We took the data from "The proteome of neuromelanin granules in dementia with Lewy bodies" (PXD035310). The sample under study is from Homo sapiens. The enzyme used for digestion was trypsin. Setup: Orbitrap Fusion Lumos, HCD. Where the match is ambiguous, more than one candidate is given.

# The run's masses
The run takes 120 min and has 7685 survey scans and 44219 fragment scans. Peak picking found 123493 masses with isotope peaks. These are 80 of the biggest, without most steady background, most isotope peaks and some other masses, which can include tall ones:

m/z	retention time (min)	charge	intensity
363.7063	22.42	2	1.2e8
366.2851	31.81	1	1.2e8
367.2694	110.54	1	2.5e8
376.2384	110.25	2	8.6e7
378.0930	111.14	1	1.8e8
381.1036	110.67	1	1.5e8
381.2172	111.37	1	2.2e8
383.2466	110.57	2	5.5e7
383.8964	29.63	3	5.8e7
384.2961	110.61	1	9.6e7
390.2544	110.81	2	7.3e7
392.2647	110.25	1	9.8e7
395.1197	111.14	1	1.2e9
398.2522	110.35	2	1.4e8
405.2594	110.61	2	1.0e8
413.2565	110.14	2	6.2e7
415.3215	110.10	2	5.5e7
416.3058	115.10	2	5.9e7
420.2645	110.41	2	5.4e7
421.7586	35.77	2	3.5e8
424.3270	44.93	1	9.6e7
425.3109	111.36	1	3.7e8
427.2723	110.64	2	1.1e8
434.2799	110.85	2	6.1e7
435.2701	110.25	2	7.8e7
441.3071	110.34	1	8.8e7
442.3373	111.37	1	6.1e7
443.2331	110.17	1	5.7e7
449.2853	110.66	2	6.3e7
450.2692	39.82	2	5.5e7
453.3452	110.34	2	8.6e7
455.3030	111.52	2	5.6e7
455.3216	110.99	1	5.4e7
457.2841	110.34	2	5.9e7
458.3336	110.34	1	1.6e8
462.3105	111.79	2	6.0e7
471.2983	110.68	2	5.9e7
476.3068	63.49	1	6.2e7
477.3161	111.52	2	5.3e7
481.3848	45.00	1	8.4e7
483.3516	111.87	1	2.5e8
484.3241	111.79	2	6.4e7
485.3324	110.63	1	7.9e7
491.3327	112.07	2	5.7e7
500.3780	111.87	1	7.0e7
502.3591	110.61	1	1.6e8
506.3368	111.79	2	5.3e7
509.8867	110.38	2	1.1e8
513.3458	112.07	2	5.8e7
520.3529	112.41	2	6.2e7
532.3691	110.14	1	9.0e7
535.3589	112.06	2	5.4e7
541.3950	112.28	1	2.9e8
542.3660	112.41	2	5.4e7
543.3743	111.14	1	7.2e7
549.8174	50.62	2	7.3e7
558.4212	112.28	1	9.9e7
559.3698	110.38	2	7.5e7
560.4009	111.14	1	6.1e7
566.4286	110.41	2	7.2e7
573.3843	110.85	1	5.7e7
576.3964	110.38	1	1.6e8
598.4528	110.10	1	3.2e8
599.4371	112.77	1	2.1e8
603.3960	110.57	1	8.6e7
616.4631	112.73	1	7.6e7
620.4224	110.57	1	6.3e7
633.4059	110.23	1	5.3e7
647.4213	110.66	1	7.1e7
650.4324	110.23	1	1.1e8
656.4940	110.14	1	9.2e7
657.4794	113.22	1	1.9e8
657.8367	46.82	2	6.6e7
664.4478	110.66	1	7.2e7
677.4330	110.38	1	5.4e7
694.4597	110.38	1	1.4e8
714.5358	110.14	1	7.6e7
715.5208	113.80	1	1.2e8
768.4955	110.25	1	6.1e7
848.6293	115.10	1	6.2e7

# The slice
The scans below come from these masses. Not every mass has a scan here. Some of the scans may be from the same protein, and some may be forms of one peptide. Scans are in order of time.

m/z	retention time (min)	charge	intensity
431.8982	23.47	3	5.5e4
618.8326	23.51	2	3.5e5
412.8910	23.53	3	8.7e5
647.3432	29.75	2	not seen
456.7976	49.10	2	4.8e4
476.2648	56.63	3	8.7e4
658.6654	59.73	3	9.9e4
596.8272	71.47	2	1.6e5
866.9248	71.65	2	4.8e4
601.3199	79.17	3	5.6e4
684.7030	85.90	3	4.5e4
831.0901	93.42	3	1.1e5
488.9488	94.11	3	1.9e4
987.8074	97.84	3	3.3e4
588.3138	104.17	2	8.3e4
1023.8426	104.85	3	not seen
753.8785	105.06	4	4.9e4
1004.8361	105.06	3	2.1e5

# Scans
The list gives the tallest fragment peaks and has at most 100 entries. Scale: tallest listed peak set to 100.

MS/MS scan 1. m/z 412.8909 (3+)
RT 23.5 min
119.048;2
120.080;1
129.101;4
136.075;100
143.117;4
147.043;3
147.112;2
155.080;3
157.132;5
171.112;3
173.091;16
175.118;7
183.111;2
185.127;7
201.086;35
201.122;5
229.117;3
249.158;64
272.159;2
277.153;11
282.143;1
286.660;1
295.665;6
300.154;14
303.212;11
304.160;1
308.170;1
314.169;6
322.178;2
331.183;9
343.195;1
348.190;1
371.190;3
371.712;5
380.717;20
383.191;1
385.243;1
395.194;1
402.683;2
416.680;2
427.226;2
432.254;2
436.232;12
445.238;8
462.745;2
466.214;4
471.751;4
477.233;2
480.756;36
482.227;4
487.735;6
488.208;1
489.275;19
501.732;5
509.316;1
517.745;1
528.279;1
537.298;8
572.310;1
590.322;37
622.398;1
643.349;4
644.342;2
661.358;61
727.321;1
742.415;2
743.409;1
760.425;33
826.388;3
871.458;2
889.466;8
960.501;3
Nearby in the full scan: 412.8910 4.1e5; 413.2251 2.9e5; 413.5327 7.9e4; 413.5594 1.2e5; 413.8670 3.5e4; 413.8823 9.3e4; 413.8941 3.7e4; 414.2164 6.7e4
Fragment matches: imm Y = 136.075, int VA-CO = 143.117, int AT-H2O = 155.080, int LA-CO = 157.132, int VA = 171.112, int AT = 173.091, y1+ = 175.118, int LA = 185.127, int AE = 201.086, int EV-CO = 201.122, int EV = 229.117, a2+ = 249.158, int VAT = 272.159, b2+ = 277.153, int AEV-H2O = 282.143, y5-H2O++ = 286.660, y5++ = 295.665, int AEV = 300.154, y2+ = 303.212, int LAE = 314.169, y6-H2O++ = 322.178, y6++ = 331.183, b3+ = 348.190, int AEVA = 371.190, y7-H2O++ = 371.712, y7++ = 380.717, y3+ = 432.254, y8-H2O++ = 436.232, y8++ = 445.238, y9-H2O++ = 471.751, b4+ = 477.233, y9++ = 480.756, y4+ = 489.275, y10++ = 537.298, y5-H2O+ = 572.310, y5+ = 590.322, y6-H2O+ = 643.349, y6+ = 661.358, y7-H2O+ = 742.415, y7+ = 760.425, y8-H2O+ = 871.458, y8+ = 889.466, y9+ = 960.501
Best hit: YLAEVATGEKR
Match probability: 99%
Alternative assignments: n/a
Source protein: 14-3-3 protein gamma (YWHAG, P61981)

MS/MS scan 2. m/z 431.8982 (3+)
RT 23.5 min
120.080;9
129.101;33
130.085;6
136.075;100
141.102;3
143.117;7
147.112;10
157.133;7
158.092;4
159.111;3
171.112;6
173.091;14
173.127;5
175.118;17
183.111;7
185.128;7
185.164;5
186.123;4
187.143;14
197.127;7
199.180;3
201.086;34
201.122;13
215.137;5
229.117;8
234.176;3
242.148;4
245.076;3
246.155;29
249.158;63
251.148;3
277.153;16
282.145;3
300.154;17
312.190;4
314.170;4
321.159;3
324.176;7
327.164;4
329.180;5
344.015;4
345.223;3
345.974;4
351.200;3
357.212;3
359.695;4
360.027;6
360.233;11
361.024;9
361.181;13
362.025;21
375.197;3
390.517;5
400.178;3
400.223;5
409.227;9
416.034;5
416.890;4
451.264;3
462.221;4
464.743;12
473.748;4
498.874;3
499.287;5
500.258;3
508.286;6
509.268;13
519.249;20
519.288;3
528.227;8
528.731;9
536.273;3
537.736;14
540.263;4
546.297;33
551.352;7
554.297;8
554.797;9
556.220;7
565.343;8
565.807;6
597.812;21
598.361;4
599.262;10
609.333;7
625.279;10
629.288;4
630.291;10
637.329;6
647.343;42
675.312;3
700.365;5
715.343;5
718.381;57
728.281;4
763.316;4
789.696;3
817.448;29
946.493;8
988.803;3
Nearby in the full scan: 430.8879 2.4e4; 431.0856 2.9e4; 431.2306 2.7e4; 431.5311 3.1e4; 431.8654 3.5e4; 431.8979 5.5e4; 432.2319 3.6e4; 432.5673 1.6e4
Relative to scan 1, the neutral mass is about 57.02 Da heavier. Recurring here: that scan's b2+ and y1+. Shifted by that mass, divided by the ion's charge: that scan's y2+ to 360.233, y4+ to 546.297, y5++ to 324.176, y6+ to 718.381, y6++ to 359.695.
Fragment matches: imm Y = 136.075, int VA-CO = 143.117, int LA-CO = 157.133, y1-NH3+ = 158.092, int VA = 171.112, int AT = 173.091, y1+ = 175.118, int LA = 185.128, int AE = 201.086, int EV-CO = 201.122, int EV = 229.117, a2+ = 249.158, b2+ = 277.153, int AEV-H2O = 282.145, int AEV = 300.154, int LAE = 314.170, y5++ = 324.176, int VATG = 329.180, y6++ = 359.695, y2+ = 360.233, y7-H2O++ = 400.223, y7++ = 409.227, y8-H2O++ = 464.743, y8++ = 473.748, y9-H2O++ = 500.258, y9++ = 509.268, y4+ = 546.297, y10++ = 565.807, b6+ = 647.343, y6-H2O+ = 700.365, y6+ = 718.381, y7+ = 817.448, y8+ = 946.493
Best hit: YLAEVATGEK[+57.0215]R
Match probability: 85%
Alternative assignments: n/a
Source protein: 14-3-3 protein gamma (YWHAG, P61981)

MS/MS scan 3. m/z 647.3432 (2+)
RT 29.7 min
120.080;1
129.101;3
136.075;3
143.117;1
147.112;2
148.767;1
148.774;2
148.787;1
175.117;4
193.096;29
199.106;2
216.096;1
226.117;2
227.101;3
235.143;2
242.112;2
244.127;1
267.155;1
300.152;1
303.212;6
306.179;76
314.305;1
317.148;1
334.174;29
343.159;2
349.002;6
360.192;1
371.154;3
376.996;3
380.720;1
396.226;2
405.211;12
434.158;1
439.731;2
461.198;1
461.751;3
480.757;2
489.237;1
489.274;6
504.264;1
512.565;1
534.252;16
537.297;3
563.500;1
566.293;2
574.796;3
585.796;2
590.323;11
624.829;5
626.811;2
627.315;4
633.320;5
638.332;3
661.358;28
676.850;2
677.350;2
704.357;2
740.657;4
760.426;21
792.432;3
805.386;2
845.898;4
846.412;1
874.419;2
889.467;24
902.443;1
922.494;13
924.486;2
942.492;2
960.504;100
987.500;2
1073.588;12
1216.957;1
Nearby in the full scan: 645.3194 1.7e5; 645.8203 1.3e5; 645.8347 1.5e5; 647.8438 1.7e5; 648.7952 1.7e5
Relative to scan 1, this peptide measures about 57.02 Da heavier. Shared peaks include scan 1's y5+, y6+, y7+, y7++, y8+, y9+, y9++ and y10++. Moved by the same mass: scan 1's b2+ to 334.174, b3+ to 405.211, b4+ to 534.252.
Fragment matches: imm Y = 136.075, y1+ = 175.117, a1+ = 193.096, int AEV = 300.152, y2+ = 303.212, a2+ = 306.179, b2+ = 334.174, y7++ = 380.720, b3+ = 405.211, y9++ = 480.757, y4+ = 489.274, b4+ = 534.252, y10++ = 537.297, y5+ = 590.323, b5+ = 633.320, p-H2O++ = 638.332, y6+ = 661.358, b6+ = 704.357, y7+ = 760.426, y8+ = 889.467, y9-H2O+ = 942.492, y9+ = 960.504, y10+ = 1073.588
Best hit: [+57.0215]-YLAEVATGEKR
Match probability: 85%
Alternative assignments: n/a
Source protein: 14-3-3 protein gamma (YWHAG, P61981)

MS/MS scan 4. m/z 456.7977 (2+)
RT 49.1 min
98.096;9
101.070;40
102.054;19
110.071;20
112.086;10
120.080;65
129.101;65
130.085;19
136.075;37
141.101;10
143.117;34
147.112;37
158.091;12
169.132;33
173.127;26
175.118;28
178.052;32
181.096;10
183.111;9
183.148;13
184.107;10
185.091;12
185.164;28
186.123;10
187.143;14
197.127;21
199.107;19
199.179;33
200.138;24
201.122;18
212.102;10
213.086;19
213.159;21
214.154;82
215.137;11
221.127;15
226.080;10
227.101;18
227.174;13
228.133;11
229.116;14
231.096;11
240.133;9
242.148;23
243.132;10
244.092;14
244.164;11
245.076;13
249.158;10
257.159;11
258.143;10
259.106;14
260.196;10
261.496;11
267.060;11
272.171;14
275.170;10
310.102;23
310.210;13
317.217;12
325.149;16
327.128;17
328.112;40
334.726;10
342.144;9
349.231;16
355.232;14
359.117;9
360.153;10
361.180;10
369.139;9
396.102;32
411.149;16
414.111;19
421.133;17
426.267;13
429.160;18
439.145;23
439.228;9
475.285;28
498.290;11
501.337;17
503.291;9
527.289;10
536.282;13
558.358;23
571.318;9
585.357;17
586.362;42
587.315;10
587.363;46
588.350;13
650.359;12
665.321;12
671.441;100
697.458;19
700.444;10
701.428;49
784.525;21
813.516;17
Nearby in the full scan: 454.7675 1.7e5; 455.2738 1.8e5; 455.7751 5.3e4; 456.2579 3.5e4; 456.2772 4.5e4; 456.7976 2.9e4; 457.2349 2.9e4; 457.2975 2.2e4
Fragment matches: a1+ = 101.070, y1-H2O+ = 129.101, y1-NH3+ = 130.085, y1+ = 147.112, a2+ = 214.154, b2+ = 242.148, y2-H2O+ = 257.159, y2-NH3+ = 258.143, y2+ = 275.170, b3+ = 355.232, y5+ = 558.358, y6+ = 671.441, y7+ = 784.525
Best hit: QILLAVQK
Match probability: 30%
Alternative assignments: [+57.0215]-ALLIQAVK, 30%

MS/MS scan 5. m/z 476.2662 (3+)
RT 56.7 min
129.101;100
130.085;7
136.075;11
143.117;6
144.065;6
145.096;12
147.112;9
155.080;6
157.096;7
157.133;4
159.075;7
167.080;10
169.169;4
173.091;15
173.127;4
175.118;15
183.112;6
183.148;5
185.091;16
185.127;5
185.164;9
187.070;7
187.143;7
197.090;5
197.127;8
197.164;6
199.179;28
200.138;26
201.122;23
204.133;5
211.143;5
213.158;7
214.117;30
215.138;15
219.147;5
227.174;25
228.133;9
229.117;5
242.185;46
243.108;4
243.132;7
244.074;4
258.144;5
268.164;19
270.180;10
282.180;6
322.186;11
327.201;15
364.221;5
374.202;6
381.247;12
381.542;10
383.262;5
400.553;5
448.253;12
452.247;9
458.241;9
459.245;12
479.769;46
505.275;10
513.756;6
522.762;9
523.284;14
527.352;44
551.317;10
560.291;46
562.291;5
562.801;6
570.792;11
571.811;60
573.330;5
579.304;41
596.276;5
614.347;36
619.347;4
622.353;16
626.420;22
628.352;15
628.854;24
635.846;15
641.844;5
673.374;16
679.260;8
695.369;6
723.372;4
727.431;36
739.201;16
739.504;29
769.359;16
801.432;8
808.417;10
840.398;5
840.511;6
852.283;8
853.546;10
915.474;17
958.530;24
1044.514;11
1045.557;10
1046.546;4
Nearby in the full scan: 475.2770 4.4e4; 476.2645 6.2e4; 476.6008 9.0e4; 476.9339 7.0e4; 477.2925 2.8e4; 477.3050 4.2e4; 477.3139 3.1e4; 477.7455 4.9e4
Fragment matches: a1+ = 129.101, b1+ = 157.096, y1+ = 175.118, a2+ = 242.185, b2+ = 270.180, y2+ = 322.186, b3+ = 383.262, y7++ = 458.241, y3+ = 459.245, y8-H2O++ = 513.756, y8++ = 522.762, y4+ = 560.291, y9-NH3++ = 570.792, y9++ = 579.304, y10++ = 635.846, y5+ = 673.374, y6+ = 801.432, y7+ = 915.474, y8+ = 1044.514
Best hit: [+57.0215]-VLLENQITHFR
Match probability: 85%
Alternative assignments: n/a
Source protein: Calcium-dependent secretion activator 1 (CADPS, Q9ULU8)

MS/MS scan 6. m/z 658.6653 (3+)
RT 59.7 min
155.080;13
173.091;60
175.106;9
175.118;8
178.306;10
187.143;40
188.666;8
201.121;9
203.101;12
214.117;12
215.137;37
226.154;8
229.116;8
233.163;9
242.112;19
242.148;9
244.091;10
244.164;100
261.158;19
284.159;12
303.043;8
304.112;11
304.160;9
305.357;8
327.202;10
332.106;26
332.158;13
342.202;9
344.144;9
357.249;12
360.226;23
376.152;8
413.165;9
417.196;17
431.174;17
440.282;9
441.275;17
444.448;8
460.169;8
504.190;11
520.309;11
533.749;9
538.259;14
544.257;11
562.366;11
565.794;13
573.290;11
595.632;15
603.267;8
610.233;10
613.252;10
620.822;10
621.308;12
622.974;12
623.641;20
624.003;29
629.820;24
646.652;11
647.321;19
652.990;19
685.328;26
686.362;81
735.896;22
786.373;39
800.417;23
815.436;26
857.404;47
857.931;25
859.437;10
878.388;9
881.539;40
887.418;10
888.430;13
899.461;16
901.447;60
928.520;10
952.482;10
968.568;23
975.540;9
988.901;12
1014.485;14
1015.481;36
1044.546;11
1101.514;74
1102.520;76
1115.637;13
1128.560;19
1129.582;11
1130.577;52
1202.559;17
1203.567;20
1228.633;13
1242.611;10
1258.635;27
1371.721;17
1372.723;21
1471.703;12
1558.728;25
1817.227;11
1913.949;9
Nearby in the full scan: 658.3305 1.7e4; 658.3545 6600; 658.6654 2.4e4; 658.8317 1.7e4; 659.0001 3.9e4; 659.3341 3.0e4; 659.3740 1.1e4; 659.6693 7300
Fragment matches: b2-H2O+ = 155.080, b2+ = 173.091, y2-H2O+ = 226.154, b3-H2O+ = 242.112, y2+ = 244.164, int TSD = 304.112, int SDE = 332.106, int EVL = 342.202, int DEV = 344.144, y3+ = 357.249, int SDEV = 431.174, b5+ = 504.190, y4+ = 520.309, y10++ = 565.794, y11-H2O++ = 620.822, y11-NH3++ = 621.308, y11++ = 629.820, p-NH3+++ = 652.990, y12++ = 686.362, y13++ = 735.896, y14++ = 800.417, y7+ = 815.436, b16-NH3++ = 857.404, y15++ = 857.931, y16++ = 901.447, y8+ = 928.520, y10+ = 1130.577, y11+ = 1258.635, y12+ = 1371.721, y12+ isotope = 1372.723
Best hit: ATSDEVLQSDLSAHYIPK
Match probability: 99%
Alternative assignments: n/a
Source protein: Protein phosphatase 1E (PPM1E, Q8WY54)

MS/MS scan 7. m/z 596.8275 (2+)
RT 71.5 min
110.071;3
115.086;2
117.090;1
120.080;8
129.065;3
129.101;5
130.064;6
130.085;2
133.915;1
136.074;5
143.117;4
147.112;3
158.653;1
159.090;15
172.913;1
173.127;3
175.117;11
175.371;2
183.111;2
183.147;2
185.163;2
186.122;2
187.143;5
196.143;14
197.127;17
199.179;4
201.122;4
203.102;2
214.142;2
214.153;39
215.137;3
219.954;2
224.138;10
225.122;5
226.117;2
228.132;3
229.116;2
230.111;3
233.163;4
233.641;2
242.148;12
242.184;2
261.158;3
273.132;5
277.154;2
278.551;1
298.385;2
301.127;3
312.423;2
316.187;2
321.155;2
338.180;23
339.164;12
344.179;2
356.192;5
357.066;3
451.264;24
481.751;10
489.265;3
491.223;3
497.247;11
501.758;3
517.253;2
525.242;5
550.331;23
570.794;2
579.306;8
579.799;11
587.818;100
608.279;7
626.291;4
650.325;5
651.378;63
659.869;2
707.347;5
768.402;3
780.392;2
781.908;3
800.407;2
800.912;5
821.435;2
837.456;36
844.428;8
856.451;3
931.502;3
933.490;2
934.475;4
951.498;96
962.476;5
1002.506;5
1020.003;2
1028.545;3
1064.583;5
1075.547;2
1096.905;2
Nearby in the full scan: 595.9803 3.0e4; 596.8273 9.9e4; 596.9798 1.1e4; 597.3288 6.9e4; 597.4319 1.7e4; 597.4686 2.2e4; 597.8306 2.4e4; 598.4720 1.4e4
Fragment matches: imm Y = 136.074, imm W = 159.090, int TV-CO = 173.127, y1+ = 175.117, int TV-H2O = 183.111, int TV = 201.122, a2+ = 214.153, b2-H2O+ = 224.138, b2-NH3+ = 225.122, int IN = 228.132, b2+ = 242.148, int NW-CO = 273.132, int LY = 277.154, int NW = 301.127, y2-NH3+ = 321.155, y2+ = 338.180, b3-NH3+ = 339.164, b3+ = 356.192, y3+ = 451.264, b4-NH3+ = 525.242, y4+ = 550.331, p-H2O++ = 587.818, b5-NH3+ = 626.291, y5+ = 651.378, y6+ = 837.456, y7-H2O+ = 933.490, y7-NH3+ = 934.475, y7+ = 951.498, y8+ = 1064.583
Best hit: QINWTVLYR
Match probability: 99%
Alternative assignments: n/a
Source protein: Large ribosomal subunit protein eL24 (RPL24, P83731)

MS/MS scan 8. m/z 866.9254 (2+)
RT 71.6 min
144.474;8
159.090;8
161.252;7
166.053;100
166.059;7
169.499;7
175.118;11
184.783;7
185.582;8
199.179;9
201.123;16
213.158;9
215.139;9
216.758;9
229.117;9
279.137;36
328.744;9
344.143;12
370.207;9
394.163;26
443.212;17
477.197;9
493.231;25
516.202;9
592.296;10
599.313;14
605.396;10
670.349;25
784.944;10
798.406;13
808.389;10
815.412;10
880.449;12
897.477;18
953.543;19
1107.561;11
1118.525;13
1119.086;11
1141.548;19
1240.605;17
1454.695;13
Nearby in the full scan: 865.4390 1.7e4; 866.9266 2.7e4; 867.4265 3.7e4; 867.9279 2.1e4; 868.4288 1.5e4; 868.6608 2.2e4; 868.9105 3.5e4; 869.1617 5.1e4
Fragment matches: y1+ = 166.053, int EV-CO = 201.123, y2-CH4SO+ = 215.139, int EV = 229.117, y2+ = 279.137, int VDE = 344.143, b3+ = 370.207, y3+ = 394.163, int VDEV = 443.212, y4+ = 493.231, y5+ = 592.296, b5+ = 599.313, b6+ = 670.349, b7+ = 798.406, b8-NH3+ = 880.449, b8+ = 897.477, b10+ = 1141.548, b11+ = 1240.605, b13+ = 1454.695
Best hit: LQQTQAQVDEVVDIM[+15.9949]
Match probability: 99%
Alternative assignments: n/a
Source protein: Vesicle-associated membrane protein 2 (VAMP2, P63027)

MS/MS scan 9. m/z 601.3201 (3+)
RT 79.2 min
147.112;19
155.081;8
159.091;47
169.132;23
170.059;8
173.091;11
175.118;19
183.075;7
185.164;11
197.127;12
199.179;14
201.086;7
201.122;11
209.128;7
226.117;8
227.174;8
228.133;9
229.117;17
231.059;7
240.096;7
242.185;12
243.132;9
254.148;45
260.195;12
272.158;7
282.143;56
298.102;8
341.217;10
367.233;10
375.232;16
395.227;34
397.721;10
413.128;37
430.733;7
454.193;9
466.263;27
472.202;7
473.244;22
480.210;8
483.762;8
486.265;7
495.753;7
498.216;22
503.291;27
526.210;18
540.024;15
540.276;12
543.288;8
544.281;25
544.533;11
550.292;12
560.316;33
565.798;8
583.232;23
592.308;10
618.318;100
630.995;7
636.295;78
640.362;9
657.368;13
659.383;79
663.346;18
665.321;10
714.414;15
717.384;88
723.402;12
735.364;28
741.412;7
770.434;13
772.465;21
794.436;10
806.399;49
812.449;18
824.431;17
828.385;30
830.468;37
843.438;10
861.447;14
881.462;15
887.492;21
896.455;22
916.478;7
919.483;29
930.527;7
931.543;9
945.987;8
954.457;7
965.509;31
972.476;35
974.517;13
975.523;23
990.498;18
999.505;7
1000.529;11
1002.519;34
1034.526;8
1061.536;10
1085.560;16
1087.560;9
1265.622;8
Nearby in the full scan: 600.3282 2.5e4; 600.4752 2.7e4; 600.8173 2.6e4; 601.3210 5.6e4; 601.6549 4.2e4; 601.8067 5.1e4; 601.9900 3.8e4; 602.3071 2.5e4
Fragment matches: none made
Best hit: none found

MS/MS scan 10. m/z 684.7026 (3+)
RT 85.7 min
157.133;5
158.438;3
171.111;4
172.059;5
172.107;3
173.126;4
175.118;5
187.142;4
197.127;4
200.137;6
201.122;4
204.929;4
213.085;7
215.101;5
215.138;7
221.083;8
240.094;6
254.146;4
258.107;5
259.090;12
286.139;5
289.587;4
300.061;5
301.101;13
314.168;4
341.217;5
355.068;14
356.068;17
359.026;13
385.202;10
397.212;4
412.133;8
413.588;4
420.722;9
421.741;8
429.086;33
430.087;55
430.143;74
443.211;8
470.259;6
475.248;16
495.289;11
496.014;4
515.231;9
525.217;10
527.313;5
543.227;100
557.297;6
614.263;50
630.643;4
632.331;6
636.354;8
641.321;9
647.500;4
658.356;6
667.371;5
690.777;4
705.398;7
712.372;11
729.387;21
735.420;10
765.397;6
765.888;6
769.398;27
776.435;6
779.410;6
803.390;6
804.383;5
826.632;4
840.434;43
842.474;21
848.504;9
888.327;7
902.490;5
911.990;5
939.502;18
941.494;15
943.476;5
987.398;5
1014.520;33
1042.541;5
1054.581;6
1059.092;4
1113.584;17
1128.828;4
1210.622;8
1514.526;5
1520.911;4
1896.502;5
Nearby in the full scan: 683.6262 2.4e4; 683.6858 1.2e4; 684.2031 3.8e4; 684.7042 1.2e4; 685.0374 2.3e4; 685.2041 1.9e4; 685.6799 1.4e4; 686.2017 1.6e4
Fragment matches: b1+ = 171.111, int IGD = 286.139, int DVV = 314.168, y7++ = 385.202, y8++ = 420.722, y9++ = 470.259, b4+ = 495.289, b5-NH3+ = 641.321, b5+ = 658.356, y7-CH4SO+ = 705.398, y6+ = 712.372, b6+ = 729.387, y7+ = 769.398, y8-CH4SO+ = 776.435, y15++ = 779.410, y8+ = 840.434, b7+ = 842.474, y9+ = 939.502, y18++ = 941.494, b9+ = 1014.520, b10+ = 1113.584, y12+ = 1210.622
Best hit: [+57.0215]-IPNIYAIGDVVAGPM[+15.9949]LAHK
Match probability: 85%
Alternative assignments: n/a
Source protein: Dihydrolipoyl dehydrogenase, mitochondrial (DLD, P09622)

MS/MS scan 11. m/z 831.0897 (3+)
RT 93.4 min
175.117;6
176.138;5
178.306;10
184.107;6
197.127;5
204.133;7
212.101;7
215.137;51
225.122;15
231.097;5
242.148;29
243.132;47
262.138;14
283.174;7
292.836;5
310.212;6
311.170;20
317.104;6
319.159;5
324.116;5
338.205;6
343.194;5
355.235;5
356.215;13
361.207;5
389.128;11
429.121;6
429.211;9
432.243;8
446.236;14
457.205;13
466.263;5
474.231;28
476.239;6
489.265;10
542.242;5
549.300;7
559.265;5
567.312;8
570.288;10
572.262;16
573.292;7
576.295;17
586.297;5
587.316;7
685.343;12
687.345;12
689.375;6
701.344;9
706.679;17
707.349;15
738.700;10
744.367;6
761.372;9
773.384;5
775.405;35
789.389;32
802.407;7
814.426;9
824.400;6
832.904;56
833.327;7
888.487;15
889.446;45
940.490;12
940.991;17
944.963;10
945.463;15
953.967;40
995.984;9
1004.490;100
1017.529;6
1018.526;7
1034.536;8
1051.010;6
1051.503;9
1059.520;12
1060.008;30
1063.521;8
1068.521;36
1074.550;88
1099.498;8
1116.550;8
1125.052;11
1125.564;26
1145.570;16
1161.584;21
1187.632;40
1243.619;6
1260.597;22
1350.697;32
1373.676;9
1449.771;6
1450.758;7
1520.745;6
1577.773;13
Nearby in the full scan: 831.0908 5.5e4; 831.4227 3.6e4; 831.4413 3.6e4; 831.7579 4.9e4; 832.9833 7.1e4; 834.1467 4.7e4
Fragment matches: a2+ = 215.137, b2-H2O+ = 225.122, int TE = 231.097, int LQ = 242.148, b2+ = 243.132, y2+ = 262.138, b3-H2O+ = 338.205, y3-H2O+ = 343.194, b3+ = 356.215, y3+ = 361.207, y4+ = 432.243, b4-H2O+ = 466.263, b5-H2O+ = 567.312, y10++ = 573.292, y12++ = 687.345, y14++ = 789.389, y15++ = 832.904, y16++ = 889.446, y17-H2O++ = 944.963, y17-H2O++ isotope = 945.463, y17++ = 953.967, y18-NH3++ = 995.984, y18++ = 1004.490, y19-H2O++ = 1059.520, y19-NH3++ = 1060.008, y19++ = 1068.521, y20-NH3++ = 1116.550, y20++ = 1125.052, y10+ = 1145.570, y11+ = 1260.597, y12+ = 1373.676, y13+ = 1520.745, y14+ = 1577.773
Best hit: ELLQTELSGFLDAQK[+57.0215]DVDAVDK
Match probability: 55%
Alternative assignments: ELLQTELSGFLDAQKDVD[+57.0215]AVDK, 10%; ELLQTELSGFLDAQKD[+57.0215]VDAVDK, 5%
Source protein: Protein S100-A1 (S100A1, P23297), if the peptide is right

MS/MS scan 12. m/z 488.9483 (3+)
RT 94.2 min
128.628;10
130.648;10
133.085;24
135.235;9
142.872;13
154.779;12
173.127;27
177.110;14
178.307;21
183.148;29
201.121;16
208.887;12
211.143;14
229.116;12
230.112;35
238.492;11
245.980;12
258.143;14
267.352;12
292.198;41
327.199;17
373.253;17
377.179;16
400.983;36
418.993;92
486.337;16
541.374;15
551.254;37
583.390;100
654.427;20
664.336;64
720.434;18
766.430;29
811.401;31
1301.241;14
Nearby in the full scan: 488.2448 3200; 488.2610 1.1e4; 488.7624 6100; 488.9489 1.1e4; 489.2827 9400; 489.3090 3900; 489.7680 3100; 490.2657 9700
Fragment matches: y5++ = 292.198, y3+ = 373.253, y4+ = 486.337, b4+ = 551.254, y5+ = 583.390, y6+ = 654.427, b5+ = 664.336, b6+ = 811.401
Best hit: [+57.0215]-HLQDLFAPLVVR
Match probability: 55%
Alternative assignments: H[+57.0215]LQDLFAPLVVR, 10%
Source protein: Calcium-dependent secretion activator 1 (CADPS, Q9ULU8), if the peptide is right

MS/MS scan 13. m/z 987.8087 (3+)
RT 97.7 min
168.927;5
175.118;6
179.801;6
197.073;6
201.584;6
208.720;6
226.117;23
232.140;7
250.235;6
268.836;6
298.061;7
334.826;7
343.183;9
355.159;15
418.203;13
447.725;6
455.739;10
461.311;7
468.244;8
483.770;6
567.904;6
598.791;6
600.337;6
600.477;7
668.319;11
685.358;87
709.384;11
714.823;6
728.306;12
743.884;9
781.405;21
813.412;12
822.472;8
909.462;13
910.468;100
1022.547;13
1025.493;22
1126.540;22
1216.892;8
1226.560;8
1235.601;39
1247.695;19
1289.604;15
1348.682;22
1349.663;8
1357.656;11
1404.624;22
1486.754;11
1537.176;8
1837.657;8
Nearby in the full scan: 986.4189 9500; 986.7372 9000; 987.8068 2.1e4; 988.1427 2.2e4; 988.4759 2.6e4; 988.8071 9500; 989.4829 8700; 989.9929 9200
Fragment matches: y1+ = 175.118, int PQ = 226.117, y2+ = 232.140, y7++ = 343.183, int EPQ = 355.159, y4+ = 418.203, y9++ = 455.739, int PQEL = 468.244, b6+ = 668.319, y7+ = 685.358, int PQELLQ = 709.384, b7+ = 781.405, y8+ = 813.412, b8+ = 909.462, y9+ = 910.468, b9+ = 1022.547, y10+ = 1025.493, y11+ = 1126.540, y12+ = 1289.604, b12+ = 1357.656, y13+ = 1404.624
Best hit: AEPQELLQLDGYTVDYTDPQPGLEGGR
Match probability: 99%
Alternative assignments: n/a
Source protein: Calcium-dependent secretion activator 1 (CADPS, Q9ULU8)

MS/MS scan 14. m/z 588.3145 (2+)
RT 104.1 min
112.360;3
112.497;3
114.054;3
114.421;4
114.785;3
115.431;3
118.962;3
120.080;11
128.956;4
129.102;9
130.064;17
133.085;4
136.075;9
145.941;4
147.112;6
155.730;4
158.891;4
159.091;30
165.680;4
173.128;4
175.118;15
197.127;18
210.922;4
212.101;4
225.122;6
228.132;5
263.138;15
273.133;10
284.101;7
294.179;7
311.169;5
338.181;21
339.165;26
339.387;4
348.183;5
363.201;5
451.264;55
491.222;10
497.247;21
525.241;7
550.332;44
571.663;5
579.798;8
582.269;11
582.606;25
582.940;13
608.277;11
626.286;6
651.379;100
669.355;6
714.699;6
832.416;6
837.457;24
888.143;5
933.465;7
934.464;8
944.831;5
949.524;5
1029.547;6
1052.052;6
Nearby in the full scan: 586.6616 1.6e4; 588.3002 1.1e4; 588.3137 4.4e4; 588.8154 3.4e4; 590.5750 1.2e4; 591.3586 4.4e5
Against scan 7, the neutral mass is about 17.03 Da lighter. Shared peaks include that scan's y1+, y2+, y3+, y4+, y5+ and y6+. Shifted by that mass: scan 7's b2+ to 225.122, b3+ to 339.165.
Fragment matches: imm Y = 136.075, imm W = 159.091, y1+ = 175.118, a2+ = 197.127, b2+ = 225.122, int IN = 228.132, a3+ = 311.169, y2+ = 338.181, b3+ = 339.165, y3+ = 451.264, a4+ = 497.247, b4+ = 525.241, y4+ = 550.332, p-NH3++ = 579.798, b5-H2O+ = 608.277, b5+ = 626.286, y5+ = 651.379, y6+ = 837.457, y7-NH3+ = 934.464
Best hit: [-17.0265]-QINWTVLYR
Match probability: 99%
Alternative assignments: n/a
Source protein: Large ribosomal subunit protein eL24 (RPL24, P83731)

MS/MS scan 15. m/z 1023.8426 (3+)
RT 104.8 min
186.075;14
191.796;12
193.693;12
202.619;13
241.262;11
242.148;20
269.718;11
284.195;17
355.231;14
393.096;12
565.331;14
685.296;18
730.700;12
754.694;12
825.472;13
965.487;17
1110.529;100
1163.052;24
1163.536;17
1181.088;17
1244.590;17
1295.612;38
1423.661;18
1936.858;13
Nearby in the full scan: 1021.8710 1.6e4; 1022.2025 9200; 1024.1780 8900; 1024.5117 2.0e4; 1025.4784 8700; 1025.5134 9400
Fragment matches: int IQ = 242.148, b3+ = 284.195, b4+ = 355.231, b6-NH3+ = 565.331, y9+ = 1110.529, y19++ = 1163.052, y10-H2O+ = 1163.536, y20++ = 1244.590, y11+ = 1295.612, y12+ = 1423.661
Best hit: LGLALNYSVFYYEIQNAPEQAC[+57.0215]H[+57.0215]LAK
Match probability: 30%
Alternative assignments: LGLALNYSVFYYEIQNAPE[+57.0215]QAC[+57.0215]HLAK, 10%
Source protein: 14-3-3 protein gamma (YWHAG, P61981), if the peptide is right

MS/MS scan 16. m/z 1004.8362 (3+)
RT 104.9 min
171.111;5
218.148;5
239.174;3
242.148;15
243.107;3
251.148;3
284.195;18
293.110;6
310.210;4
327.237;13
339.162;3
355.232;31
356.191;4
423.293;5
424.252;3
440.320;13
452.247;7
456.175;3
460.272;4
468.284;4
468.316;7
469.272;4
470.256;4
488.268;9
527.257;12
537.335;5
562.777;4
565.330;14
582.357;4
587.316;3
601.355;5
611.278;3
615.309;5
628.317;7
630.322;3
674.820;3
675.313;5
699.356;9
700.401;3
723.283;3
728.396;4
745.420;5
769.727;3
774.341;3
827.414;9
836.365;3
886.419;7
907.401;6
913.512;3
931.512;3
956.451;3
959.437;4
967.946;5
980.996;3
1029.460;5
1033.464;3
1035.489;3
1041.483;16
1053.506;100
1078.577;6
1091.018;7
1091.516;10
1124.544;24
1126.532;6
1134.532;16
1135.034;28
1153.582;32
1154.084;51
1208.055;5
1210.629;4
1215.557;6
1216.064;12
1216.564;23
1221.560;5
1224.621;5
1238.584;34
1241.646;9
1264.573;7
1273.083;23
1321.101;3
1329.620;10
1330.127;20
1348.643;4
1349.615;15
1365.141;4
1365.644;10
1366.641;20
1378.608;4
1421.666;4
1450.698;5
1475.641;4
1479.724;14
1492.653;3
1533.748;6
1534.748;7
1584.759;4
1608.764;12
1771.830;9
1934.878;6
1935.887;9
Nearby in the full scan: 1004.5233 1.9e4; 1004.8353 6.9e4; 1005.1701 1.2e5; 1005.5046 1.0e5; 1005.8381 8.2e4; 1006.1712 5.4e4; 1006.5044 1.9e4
Fragment matches: b2+ = 171.111, y2+ = 218.148, int IQ = 242.148, int QN = 243.107, int HL = 251.148, b3+ = 284.195, int YE = 293.110, a4+ = 327.237, b4+ = 355.232, int IQN = 356.191, a5+ = 440.320, int YYE = 456.175, y4+ = 468.284, b5+ = 468.316, y9++ = 527.257, y10++ = 562.777, b6-NH3+ = 565.330, b6+ = 582.357, y11-NH3++ = 611.278, y5+ = 628.317, y12-H2O++ = 674.820, y12-NH3++ = 675.313, y6+ = 699.356, int PEQAC[+57.0215]H = 723.283, b7-NH3+ = 728.396, b7+ = 745.420, y7+ = 827.414, y15++ = 886.419, b9-H2O+ = 913.512, b9+ = 931.512, y8+ = 956.451, y16-NH3++ = 959.437, y16++ = 967.946, y9-H2O+ = 1035.489, y17++ = 1041.483, y9+ = 1053.506, b10+ = 1078.577, y18++ = 1091.018, y18++ isotope = 1091.516, y10+ = 1124.544, y19++ = 1134.532, y19++ isotope = 1135.034, y20++ = 1216.064, y20++ isotope = 1216.564, y11-NH3+ = 1221.560, b11-NH3+ = 1224.621, y11+ = 1238.584, b11+ = 1241.646, y21-NH3++ = 1264.573, y21++ = 1273.083, y22-NH3++ = 1321.101, y22++ = 1329.620, y22++ isotope = 1330.127, y12-H2O+ = 1348.643, y12-NH3+ = 1349.615, y23++ = 1365.141, y23++ isotope = 1365.644, y12+ = 1366.641, y13+ = 1479.724, b13+ = 1533.748, b13+ isotope = 1534.748, y14+ = 1608.764, y15+ = 1771.830, y16+ = 1934.878, y16+ isotope = 1935.887
Best hit: LGLALNYSVFYYEIQNAPEQAC[+57.0215]HLAK
Match probability: 99%
Alternative assignments: n/a
Source protein: 14-3-3 protein gamma (YWHAG, P61981)

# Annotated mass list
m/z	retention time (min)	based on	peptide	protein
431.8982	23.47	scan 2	YLAEVATGEK[+57.0215]R	YWHAG
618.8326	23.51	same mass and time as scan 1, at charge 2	YLAEVATGEKR	YWHAG
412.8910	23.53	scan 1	YLAEVATGEKR	YWHAG
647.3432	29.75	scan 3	[+57.0215]-YLAEVATGEKR	YWHAG
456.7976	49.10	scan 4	QILLAVQK (only a guess)	-
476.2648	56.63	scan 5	[+57.0215]-VLLENQITHFR	CADPS
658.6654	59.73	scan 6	ATSDEVLQSDLSAHYIPK	PPM1E
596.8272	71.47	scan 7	QINWTVLYR	RPL24
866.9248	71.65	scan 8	LQQTQAQVDEVVDIM[+15.9949]	VAMP2
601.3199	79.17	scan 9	unknown	-
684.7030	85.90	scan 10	[+57.0215]-IPNIYAIGDVVAGPM[+15.9949]LAHK	DLD
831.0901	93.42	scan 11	ELLQTELSGFLDAQK[+57.0215]DVDAVDK (uncertain)	S100A1, if the peptide is right
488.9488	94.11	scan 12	[+57.0215]-HLQDLFAPLVVR (uncertain)	CADPS, if the peptide is right
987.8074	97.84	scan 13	AEPQELLQLDGYTVDYTDPQPGLEGGR	CADPS
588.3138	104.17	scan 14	[-17.0265]-QINWTVLYR	RPL24
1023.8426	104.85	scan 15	LGLALNYSVFYYEIQNAPEQAC[+57.0215]H[+57.0215]LAK (only a guess)	YWHAG, if the peptide is right
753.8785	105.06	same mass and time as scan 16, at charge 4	LGLALNYSVFYYEIQNAPEQAC[+57.0215]HLAK	YWHAG
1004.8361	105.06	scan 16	LGLALNYSVFYYEIQNAPEQAC[+57.0215]HLAK	YWHAG

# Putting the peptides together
- Scans 1, 2, 3 and 16: 2 peptides of 14-3-3 protein gamma (YWHAG, P61981). These scans cover residues 133-143 and 173-198 of its 247 residues. Scan 15 may belong here too.
- Scans 5 and 13: 2 peptides of Calcium-dependent secretion activator 1 (CADPS, Q9ULU8). These scans cover residues 564-590 and 788-798 of its 1353 residues. Scan 12 may belong here too.